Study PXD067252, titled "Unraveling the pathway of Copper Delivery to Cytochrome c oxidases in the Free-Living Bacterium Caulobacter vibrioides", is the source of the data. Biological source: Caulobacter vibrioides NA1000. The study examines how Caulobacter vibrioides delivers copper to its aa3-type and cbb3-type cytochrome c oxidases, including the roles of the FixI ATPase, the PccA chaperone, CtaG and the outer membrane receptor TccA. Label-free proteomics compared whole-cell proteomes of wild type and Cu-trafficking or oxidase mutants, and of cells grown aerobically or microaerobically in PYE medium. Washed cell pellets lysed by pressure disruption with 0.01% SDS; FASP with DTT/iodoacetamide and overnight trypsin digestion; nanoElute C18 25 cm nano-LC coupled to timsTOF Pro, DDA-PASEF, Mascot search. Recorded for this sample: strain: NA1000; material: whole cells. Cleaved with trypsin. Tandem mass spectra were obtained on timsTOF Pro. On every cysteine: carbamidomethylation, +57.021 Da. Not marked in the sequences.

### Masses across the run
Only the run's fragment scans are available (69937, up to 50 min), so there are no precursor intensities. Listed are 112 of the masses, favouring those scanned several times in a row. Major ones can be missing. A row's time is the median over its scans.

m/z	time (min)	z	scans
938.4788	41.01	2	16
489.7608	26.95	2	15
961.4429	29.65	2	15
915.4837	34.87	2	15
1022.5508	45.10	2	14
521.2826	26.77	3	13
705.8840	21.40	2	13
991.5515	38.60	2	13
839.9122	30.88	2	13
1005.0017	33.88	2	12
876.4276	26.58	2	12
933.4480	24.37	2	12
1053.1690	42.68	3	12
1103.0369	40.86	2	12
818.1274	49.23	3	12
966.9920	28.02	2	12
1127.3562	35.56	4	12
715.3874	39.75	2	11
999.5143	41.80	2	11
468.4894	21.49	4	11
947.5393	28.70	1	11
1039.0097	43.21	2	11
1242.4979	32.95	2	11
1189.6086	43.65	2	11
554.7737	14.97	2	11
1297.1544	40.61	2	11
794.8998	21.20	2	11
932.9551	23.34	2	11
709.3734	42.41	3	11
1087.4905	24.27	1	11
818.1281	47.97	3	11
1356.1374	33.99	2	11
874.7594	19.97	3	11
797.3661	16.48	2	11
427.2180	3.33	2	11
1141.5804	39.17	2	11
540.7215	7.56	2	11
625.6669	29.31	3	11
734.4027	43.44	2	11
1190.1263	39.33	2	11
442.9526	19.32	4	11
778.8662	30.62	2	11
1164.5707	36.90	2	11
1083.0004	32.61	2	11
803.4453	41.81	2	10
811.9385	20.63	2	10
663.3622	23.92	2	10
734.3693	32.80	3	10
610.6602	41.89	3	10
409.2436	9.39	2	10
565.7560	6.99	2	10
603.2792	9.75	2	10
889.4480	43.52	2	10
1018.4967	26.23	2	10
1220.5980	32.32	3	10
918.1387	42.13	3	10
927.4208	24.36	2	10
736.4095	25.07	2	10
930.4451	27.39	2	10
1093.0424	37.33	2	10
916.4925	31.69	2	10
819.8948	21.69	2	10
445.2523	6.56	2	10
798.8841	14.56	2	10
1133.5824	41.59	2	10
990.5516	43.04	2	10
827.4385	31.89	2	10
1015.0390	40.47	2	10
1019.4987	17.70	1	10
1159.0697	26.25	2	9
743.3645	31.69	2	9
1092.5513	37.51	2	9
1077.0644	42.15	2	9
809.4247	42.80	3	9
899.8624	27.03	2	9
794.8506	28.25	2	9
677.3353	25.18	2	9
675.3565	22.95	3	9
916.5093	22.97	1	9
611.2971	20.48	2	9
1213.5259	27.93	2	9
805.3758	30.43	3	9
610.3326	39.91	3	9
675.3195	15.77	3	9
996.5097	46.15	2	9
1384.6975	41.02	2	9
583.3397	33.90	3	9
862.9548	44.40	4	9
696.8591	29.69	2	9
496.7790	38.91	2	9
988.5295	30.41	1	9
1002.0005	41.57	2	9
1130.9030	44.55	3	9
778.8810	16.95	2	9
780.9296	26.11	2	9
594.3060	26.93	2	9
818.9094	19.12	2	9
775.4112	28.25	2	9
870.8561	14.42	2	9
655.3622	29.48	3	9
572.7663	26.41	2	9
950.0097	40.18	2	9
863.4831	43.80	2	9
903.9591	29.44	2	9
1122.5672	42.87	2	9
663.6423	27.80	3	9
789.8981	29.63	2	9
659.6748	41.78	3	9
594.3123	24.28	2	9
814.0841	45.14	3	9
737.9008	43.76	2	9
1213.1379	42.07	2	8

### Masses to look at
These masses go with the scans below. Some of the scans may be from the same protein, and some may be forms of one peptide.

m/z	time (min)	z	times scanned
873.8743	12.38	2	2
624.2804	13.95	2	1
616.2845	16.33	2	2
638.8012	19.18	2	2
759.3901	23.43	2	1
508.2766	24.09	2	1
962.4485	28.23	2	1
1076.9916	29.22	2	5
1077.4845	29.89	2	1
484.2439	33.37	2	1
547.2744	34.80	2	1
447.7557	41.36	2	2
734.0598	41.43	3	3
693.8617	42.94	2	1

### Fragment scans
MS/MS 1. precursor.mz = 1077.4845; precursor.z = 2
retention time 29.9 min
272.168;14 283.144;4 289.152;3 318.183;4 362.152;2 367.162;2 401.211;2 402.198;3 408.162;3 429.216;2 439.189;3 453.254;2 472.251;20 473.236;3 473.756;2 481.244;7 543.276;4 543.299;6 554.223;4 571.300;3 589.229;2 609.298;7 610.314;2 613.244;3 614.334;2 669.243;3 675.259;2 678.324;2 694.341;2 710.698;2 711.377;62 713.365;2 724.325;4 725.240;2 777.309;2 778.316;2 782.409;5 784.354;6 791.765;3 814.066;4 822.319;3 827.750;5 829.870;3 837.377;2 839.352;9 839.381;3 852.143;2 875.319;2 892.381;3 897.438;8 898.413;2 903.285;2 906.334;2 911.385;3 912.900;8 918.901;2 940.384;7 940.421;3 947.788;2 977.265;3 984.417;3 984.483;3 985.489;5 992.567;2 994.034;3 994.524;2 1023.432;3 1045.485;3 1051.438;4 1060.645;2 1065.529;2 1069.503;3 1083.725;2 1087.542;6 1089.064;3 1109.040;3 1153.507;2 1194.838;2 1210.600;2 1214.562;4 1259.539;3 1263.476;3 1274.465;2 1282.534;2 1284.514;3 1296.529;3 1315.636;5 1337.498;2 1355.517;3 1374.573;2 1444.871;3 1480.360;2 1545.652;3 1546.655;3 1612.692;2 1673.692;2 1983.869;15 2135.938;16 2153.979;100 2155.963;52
Peak assignments:
- 272.168: y2
- 318.183: b3
- 401.211: y3
- 472.251: y4
- 481.244: b4
- 543.299: y5
- 554.223: FYQD internal
- 609.298: b5
- 614.334: y6
- 694.341: y7-NH3
- 711.377: y7
- 724.325: b6
- 782.409: y8
- 822.319: b7-NH3
- 837.377: y16^2
- 839.352: b7
- 897.438: y9
- 918.901: y17^2
- 940.421: b8
- 984.483: y10
- 1051.438: b9-H2O
- 1214.562: y12
- 1315.636: y13
- 1355.517: b12-NH3
- 1545.652: y15
- 1546.655: y15 13C
- 1673.692: y16
- 1983.869: y18
Possible sequences:
#1 AVFYQDDTQ[+0.9840]TSDAPAAAEPR (confidence 0.98)
Source protein: OstA-like protein (CCNA_03715, A0A0H3CDU2)

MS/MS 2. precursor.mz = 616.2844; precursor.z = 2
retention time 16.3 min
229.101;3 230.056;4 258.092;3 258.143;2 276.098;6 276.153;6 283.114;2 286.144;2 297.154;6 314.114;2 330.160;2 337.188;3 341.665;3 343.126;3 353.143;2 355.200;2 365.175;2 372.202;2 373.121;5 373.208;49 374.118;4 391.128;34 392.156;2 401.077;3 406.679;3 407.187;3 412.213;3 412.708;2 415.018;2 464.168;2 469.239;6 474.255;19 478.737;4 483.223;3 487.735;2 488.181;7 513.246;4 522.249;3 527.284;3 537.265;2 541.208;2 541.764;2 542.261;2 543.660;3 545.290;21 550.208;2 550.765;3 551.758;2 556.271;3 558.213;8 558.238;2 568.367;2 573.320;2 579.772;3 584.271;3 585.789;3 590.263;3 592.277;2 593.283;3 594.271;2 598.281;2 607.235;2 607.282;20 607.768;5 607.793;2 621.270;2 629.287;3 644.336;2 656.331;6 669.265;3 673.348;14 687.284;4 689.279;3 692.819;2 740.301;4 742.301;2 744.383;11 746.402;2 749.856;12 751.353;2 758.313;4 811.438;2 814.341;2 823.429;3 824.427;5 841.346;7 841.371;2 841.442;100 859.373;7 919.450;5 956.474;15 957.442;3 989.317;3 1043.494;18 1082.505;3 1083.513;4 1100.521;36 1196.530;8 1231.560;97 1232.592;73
Peak assignments:
- 258.092: b3-H2O
- 258.143: y2-H2O
- 276.098: b3
- 276.153: y2
- 297.154: PAQ internal
- 355.200: y3-H2O
- 373.121: b4-H2O
- 373.208: y3
- 391.128: b4
- 412.213: y8-H2O^2
- 412.708: y8-NH3^2
- 469.239: PAQAT internal
- 474.255: y4
- 478.737: y9^2
- 488.181: b5
- 513.246: y10-H2O^2
- 522.249: y10^2
- 527.284: y5-H2O
- 541.208: b6-H2O
- 541.764: y11-H2O^2
- 542.261: y11-NH3^2
- 545.290: y5
- 550.765: y11^2
- 607.282: precursor-H2O^2
- 607.768: precursor-NH3^2
- 656.331: y6-NH3
- 669.265: b7-H2O
- 673.348: y6
- 687.284: b7
- 740.301: b8-H2O
- 744.383: y7
- 758.313: b8
- 823.429: y8-H2O
- 824.427: y8-NH3
- 841.346: b9-H2O
- 841.442: y8
- 859.373: b9
- 956.474: y9
- 1043.494: y10
- 1082.505: y11-H2O
- 1083.513: y11-NH3
- 1100.521: y11
- 1231.560: precursor
Possible sequences:
#1 MGSDPAQATPEK (confidence 0.99)
Source protein: Creatinine amidohydrolase family protein (CCNA_03693, A0A0H3CFN8)

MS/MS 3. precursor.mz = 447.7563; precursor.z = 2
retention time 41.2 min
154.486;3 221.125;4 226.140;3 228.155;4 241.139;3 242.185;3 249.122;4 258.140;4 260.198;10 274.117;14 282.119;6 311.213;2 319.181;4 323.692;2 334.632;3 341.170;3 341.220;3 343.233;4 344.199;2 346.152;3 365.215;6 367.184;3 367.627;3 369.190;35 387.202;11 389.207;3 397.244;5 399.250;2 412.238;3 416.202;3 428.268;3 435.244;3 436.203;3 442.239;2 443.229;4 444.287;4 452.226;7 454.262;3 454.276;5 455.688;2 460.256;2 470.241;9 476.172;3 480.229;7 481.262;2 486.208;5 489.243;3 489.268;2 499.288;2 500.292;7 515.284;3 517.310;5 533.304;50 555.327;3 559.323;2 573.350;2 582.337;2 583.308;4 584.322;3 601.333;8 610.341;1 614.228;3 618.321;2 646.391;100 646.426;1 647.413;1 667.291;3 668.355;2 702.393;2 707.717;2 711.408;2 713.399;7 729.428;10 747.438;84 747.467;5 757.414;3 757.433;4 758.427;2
Peak assignments:
- 221.125: a2
- 242.185: y2-H2O
- 249.122: b2
- 260.198: y2
- 274.117: SW internal
- 344.199: b3-H2O
- 365.215: y6-H2O^2
- 369.190: LSW-H2O internal
- 387.202: LSW internal
- 533.304: y4
- 646.391: y5
- 729.428: y6-H2O
- 747.438: y6
Possible sequences:
#1 FTLSWLK (confidence 0.90)
Source protein: Phenylalanine--tRNA ligase beta subunit (pheT, Q9A9E5)

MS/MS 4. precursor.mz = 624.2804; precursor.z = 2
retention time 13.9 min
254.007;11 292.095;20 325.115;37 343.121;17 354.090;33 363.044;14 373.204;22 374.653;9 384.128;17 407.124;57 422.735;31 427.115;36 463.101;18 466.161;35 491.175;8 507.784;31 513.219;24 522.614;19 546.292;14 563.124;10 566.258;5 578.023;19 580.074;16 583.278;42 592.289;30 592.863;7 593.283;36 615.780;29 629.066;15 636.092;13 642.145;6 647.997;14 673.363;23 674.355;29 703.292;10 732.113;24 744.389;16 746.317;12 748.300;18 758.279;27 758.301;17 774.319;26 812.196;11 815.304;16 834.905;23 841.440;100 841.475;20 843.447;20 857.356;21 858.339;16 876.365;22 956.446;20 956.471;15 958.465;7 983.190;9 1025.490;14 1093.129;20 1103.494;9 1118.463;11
Compared with scan 2, the neutral mass is about 15.99 Da heavier. The peaks in common include that scan's y3, y6, y7, y8 and y9. Moved by the same mass: that scan's b3 to 292.095, b4 to 407.124, b8 to 774.319.
Peak assignments:
- 292.095: b3
- 373.204: y3
- 407.124: b4
- 615.780: precursor-NH3^2
- 673.363: y6
- 744.389: y7
- 746.317: a8
- 774.319: b8
- 841.440: y8
- 857.356: b9-H2O
- 858.339: b9-NH3
- 956.471: y9
- 1025.490: y10-H2O
Possible sequences:
#1 M[+15.9949]GSDPAQATPEK (confidence 0.99)
Source protein: Creatinine amidohydrolase family protein (CCNA_03693, A0A0H3CFN8)

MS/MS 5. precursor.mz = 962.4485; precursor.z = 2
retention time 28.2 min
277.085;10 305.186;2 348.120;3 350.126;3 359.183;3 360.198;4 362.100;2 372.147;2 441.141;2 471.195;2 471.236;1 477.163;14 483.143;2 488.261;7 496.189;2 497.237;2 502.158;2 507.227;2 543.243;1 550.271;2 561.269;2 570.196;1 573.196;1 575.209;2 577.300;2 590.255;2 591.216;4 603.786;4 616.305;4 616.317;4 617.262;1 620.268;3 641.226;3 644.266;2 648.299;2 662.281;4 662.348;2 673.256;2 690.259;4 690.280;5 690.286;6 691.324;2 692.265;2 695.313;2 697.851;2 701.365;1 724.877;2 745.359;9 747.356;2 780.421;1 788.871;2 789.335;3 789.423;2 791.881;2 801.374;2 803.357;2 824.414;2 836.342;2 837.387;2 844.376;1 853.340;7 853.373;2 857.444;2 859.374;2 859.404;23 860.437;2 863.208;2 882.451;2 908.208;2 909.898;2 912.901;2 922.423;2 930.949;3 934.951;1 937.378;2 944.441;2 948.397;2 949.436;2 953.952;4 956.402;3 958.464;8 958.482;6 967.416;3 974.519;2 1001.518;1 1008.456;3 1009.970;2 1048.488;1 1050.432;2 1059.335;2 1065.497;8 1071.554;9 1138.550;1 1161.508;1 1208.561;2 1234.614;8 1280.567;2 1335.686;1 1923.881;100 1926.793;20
Peak assignments:
- 277.085: b2
- 348.120: b3
- 360.198: y3
- 471.236: y4-NH3
- 477.163: b4
- 488.261: y4
- 573.196: b6-H2O
- 591.216: b6
- 616.317: y5
- 662.281: a7
- 690.280: b7
- 745.359: y6
- 824.414: y15^2
- 853.340: b8
- 859.404: y7
- 948.397: b9-H2O
- 953.952: precursor-NH3^2
- 958.464: y8
- 1065.497: b10
- 1071.554: y9
- 1161.508: b11-H2O
- 1234.614: y10
- 1923.881: precursor
Possible sequences:
#1 M[+15.9949]EAEGGVYLVNEQQNAR (confidence 0.99)
Source protein: OstA-like protein (CCNA_03715, A0A0H3CDU2)

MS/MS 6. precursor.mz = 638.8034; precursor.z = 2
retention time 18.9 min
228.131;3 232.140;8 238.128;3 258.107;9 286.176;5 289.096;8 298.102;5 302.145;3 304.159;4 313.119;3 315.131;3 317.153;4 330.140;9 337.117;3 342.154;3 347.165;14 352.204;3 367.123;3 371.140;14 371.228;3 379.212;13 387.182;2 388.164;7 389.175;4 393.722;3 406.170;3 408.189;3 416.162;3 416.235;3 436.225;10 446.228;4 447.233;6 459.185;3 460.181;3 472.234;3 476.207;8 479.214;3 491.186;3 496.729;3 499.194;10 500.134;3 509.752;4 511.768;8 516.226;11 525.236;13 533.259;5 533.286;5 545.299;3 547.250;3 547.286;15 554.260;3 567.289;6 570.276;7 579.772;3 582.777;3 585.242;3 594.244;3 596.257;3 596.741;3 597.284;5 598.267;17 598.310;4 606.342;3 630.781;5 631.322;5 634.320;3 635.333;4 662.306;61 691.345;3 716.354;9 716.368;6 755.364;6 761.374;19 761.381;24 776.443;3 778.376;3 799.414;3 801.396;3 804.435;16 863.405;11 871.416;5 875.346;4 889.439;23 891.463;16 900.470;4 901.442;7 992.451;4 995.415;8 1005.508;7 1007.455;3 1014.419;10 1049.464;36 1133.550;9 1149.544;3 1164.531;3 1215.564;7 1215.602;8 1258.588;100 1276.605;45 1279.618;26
Peak assignments:
- 228.131: b2
- 232.140: y2
- 330.140: y3-NH3
- 347.165: y3
- 371.140: b3-NH3
- 388.164: b3
- 436.225: y8-H2O^2
- 446.228: y4
- 499.194: b4-NH3
- 516.226: b4
- 525.236: y9^2
- 547.286: y5
- 597.284: b5-H2O
- 598.267: b5-NH3
- 662.306: y6
- 761.381: y7
- 871.416: y8-H2O
- 889.439: y8
- 1049.464: y9
Possible sequences:
#1 QVCQVDTVDGR (confidence 0.99)
Source protein: Phenylalanine--tRNA ligase beta subunit (pheT, Q9A9E5)

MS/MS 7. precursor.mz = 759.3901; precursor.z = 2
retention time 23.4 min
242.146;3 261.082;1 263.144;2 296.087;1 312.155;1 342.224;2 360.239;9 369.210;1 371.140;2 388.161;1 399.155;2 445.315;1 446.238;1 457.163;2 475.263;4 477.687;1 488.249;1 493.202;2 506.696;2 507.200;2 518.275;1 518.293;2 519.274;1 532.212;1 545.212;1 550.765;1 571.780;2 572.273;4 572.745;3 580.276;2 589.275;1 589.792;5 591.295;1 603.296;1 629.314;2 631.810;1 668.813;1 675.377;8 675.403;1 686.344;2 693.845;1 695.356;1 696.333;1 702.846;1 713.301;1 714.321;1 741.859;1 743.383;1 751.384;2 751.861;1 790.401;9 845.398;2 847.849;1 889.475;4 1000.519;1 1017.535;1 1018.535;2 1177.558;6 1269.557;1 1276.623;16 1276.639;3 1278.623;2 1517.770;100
Peak assignments:
- 242.146: b2
- 342.224: y3-H2O
- 360.239: y3
- 475.263: y4
- 580.276: y10-H2O^2
- 589.275: y10^2
- 629.314: b5
- 675.377: y6
- 686.344: b12^2
- 693.845: y12-H2O^2
- 702.846: y12^2
- 790.401: y7
- 889.475: y8
- 1000.519: y9-NH3
- 1017.535: y9
- 1177.558: y10
- 1276.639: y11
- 1517.770: precursor
Possible sequences:
#1 LQVCQVDTVDGRK (confidence 0.99)
Source protein: Phenylalanine--tRNA ligase beta subunit (pheT, Q9A9E5)

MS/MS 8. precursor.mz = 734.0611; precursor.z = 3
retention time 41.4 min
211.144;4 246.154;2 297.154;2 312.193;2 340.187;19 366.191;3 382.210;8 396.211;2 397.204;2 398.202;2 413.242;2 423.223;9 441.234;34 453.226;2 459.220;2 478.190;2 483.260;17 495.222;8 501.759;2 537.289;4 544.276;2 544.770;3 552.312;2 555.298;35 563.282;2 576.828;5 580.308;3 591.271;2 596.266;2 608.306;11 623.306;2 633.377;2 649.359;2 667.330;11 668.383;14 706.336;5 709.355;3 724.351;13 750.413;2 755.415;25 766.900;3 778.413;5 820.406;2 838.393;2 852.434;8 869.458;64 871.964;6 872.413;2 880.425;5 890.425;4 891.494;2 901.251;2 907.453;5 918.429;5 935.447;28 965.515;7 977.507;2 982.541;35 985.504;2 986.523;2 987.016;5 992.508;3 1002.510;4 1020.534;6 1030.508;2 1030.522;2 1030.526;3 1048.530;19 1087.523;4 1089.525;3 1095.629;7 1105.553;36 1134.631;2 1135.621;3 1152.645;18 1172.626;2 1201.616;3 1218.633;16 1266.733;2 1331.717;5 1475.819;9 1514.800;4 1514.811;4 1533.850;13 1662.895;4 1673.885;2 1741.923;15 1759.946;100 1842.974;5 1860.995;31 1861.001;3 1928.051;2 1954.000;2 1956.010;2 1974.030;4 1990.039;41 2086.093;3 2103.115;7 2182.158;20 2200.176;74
Peak assignments: none
Possible sequences: unidentified

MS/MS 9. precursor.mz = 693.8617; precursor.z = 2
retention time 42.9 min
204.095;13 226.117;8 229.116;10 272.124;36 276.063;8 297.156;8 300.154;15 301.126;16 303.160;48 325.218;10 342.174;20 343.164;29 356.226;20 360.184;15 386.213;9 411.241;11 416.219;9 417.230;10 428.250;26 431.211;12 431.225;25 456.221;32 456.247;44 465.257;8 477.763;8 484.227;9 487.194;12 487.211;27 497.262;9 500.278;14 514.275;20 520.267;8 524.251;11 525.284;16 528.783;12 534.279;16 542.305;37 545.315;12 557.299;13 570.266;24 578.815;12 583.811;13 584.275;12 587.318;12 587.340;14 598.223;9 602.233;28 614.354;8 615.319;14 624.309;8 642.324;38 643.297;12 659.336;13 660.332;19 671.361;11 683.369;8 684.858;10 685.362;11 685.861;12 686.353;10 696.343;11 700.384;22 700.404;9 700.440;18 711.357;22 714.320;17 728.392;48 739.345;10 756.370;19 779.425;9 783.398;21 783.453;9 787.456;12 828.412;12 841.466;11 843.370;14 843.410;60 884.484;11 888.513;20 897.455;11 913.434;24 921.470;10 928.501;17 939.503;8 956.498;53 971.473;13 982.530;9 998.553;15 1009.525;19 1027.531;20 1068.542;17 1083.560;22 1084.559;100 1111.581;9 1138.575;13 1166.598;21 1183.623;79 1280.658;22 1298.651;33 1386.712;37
Peak assignments:
- 204.095: y2
- 300.154: DLA internal
- 342.174: y4-H2O
- 343.164: y4-NH3
- 356.226: b3
- 360.184: y4
- 431.225: y5
- 487.211: NWW internal
- 514.275: b8^2
- 525.284: b4-NH3
- 534.279: b9-NH3^2
- 542.305: b4
- 583.811: b10-NH3^2
- 602.233: NWWD internal
- 659.336: y7
- 684.858: precursor-H2O^2
- 685.362: precursor-NH3^2
- 685.861: precursor-NH3^2 13C
- 711.357: b5-NH3
- 728.392: b5
- 843.410: b6
- 928.501: a7
- 956.498: b7
- 1009.525: b8-H2O
- 1027.531: b8
- 1084.559: b9
- 1166.598: b10-NH3
- 1183.623: b10
- 1280.658: b11-NH3
- 1386.712: precursor
Possible sequences:
#1 LKNWWDLAGVNA (confidence 0.99)
Source protein: Creatinine amidohydrolase family protein (CCNA_03693, A0A0H3CFN8)

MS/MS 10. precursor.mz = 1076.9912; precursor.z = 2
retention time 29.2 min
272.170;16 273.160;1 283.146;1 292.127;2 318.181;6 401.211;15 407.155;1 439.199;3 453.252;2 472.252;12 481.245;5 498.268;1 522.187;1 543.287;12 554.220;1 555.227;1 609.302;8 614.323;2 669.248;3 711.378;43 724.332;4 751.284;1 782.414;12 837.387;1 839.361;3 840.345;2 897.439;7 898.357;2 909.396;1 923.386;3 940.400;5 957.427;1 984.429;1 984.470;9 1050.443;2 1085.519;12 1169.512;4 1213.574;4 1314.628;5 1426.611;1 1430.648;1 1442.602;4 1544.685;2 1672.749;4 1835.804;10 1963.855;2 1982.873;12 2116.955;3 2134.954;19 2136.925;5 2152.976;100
Against scan 1, the neutral mass is about 0.99 Da lighter. The peaks in common include scan 1's y3, y4, y5, y6, y7, y8, y9 and y10. Moved by the same mass: that scan's y12 to 1213.574, y13 to 1314.628, y15 to 1544.685, y18 to 1982.873.
Peak assignments:
- 272.170: y2
- 292.127: YQ internal
- 318.181: b3
- 401.211: y3
- 407.155: YQD internal
- 439.199: FYQ internal
- 453.252: a4
- 472.252: y4
- 481.245: b4
- 543.287: y5
- 554.220: FYQD internal
- 609.302: b5
- 614.323: y6
- 711.378: y7
- 724.332: b6
- 782.414: y8
- 839.361: b7
- 897.439: y9
- 909.396: y17-H2O^2
- 923.386: b8-NH3
- 940.400: b8
- 984.470: y10
- 1050.443: b9-H2O
- 1085.519: y11
- 1169.512: b10
- 1213.574: y12
- 1314.628: y13
- 1442.602: b13
- 1544.685: y15
- 1672.749: y16
- 1835.804: y17
- 1982.873: y18
- 2152.976: precursor
Possible sequences:
#1 AVFYQDDTQTSDAPAAAEPR (confidence 0.99)
Source protein: OstA-like protein (CCNA_03715, A0A0H3CDU2)

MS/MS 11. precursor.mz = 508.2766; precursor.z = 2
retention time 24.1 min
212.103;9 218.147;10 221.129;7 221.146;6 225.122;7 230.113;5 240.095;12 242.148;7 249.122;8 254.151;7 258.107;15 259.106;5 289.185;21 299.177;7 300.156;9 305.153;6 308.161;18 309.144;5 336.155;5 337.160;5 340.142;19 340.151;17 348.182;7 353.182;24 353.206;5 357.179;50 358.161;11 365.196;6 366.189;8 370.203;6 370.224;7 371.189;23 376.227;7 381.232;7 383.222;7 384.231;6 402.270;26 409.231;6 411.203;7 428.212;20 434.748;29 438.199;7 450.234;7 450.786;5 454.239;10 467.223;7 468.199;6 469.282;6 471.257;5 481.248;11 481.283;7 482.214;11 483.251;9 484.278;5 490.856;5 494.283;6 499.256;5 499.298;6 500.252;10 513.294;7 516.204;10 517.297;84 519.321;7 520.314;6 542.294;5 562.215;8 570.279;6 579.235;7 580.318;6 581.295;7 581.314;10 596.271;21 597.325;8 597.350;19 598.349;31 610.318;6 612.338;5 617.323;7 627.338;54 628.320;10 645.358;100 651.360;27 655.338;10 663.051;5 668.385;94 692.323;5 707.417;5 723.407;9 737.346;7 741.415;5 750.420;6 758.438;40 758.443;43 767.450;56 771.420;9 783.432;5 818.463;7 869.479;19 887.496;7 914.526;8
Peak assignments:
- 218.147: y2
- 230.113: a2
- 240.095: b2-H2O
- 258.107: b2
- 289.185: y3
- 300.156: DLA internal
- 353.182: b3-H2O
- 357.179: LQD internal
- 371.189: b3
- 402.270: y4
- 428.212: QDLA internal
- 434.748: y8-H2O^2
- 471.257: a4
- 481.248: b4-H2O
- 499.256: b4
- 517.297: y5
- 596.271: b5-H2O
- 627.338: y6-H2O
- 628.320: y6-NH3
- 645.358: y6
- 741.415: y7-NH3
- 758.443: y7
- 869.479: y8-NH3
Possible sequences:
#1 EQLQDLAAK (confidence 0.99)
Source protein: Arsenate reductase (CCNA_01571, A0A0H3C8A8)

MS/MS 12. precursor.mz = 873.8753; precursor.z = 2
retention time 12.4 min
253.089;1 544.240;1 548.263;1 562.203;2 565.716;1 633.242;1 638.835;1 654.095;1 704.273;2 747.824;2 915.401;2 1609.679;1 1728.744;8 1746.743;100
Peak assignments: none
Possible sequences: unassigned

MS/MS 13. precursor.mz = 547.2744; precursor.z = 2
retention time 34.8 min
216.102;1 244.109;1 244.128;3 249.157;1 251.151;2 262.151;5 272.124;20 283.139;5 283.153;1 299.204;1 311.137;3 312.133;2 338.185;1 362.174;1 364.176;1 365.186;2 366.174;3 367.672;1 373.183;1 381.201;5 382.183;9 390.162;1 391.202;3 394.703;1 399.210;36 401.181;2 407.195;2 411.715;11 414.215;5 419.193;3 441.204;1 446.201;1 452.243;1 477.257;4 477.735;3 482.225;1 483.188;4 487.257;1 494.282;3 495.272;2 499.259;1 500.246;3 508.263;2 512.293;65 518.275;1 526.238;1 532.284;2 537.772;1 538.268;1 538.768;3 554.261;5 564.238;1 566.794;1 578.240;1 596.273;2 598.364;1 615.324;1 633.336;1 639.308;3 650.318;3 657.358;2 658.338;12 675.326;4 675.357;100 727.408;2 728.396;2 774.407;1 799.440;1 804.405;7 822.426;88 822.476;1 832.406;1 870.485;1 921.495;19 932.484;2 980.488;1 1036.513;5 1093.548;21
Peak assignments: none
Possible sequences: none found

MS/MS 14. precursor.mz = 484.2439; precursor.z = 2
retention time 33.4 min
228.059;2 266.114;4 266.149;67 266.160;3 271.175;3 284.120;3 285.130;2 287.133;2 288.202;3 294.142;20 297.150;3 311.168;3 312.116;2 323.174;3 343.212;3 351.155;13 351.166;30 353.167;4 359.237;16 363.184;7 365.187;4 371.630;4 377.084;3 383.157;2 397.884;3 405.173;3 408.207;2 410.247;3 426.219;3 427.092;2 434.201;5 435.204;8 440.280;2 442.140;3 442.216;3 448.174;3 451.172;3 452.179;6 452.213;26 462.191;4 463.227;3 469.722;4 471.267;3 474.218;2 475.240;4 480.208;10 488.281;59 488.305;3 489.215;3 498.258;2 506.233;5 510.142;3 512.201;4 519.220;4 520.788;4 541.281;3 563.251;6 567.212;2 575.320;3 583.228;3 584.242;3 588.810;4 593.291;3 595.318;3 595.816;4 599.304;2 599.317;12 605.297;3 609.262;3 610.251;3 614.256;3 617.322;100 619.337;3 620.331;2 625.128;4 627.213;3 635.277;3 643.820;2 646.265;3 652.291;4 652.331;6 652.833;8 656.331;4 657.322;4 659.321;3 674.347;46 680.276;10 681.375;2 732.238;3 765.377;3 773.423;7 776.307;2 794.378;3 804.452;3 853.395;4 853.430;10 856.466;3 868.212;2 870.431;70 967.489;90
Peak assignments:
- 287.133: ATGG internal
- 294.142: y3
- 351.166: y4
- 434.201: y5-H2O
- 452.213: y5
- 475.240: precursor-H2O^2
- 498.258: b5-H2O
- 599.304: b6-H2O
- 617.322: b6
- 652.291: y7
- 656.331: b7-H2O
- 674.347: b7
- 765.377: y8
Possible sequences:
#1 TTLEATGGAF (confidence 0.90)
Source protein: Conserved hypothetical membrane protein (CCNA_00605, A0A0H3C669)

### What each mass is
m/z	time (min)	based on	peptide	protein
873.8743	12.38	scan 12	unassigned	-
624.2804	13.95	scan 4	M[+15.9949]GSDPAQATPEK	Creatinine amidohydrolase family protein (A0A0H3CFN8)
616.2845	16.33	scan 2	MGSDPAQATPEK	Creatinine amidohydrolase family protein (A0A0H3CFN8)
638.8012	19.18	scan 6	QVCQVDTVDGR	pheT
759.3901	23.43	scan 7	LQVCQVDTVDGRK	pheT
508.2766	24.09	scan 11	EQLQDLAAK	Arsenate reductase (A0A0H3C8A8)
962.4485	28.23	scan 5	M[+15.9949]EAEGGVYLVNEQQNAR	OstA-like protein (A0A0H3CDU2)
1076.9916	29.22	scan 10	AVFYQDDTQTSDAPAAAEPR	OstA-like protein (A0A0H3CDU2)
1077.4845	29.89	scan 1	AVFYQDDTQ[+0.9840]TSDAPAAAEPR	OstA-like protein (A0A0H3CDU2)
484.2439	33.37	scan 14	TTLEATGGAF	Conserved hypothetical membrane protein (A0A0H3C669)
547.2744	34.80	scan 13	unassigned	-
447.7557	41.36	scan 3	FTLSWLK	pheT
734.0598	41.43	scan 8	unassigned	-
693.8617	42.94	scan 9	LKNWWDLAGVNA	Creatinine amidohydrolase family protein (A0A0H3CFN8)

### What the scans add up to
- Scans 1, 5 and 10: 2 peptides of OstA-like protein (CCNA_03715, A0A0H3CDU2). These scans cover residues 92-108 and 167-186 of its 186 residues.
- Scans 2, 4 and 9: 2 peptides of Creatinine amidohydrolase family protein (CCNA_03693, A0A0H3CFN8). These scans cover residues 143-154 and 214-225 of its 251 residues.
- Scans 3, 6 and 7: 3 peptides of Phenylalanine--tRNA ligase beta subunit (pheT, Q9A9E5). These scans cover residues 3-9 and 62-74 of its 799 residues.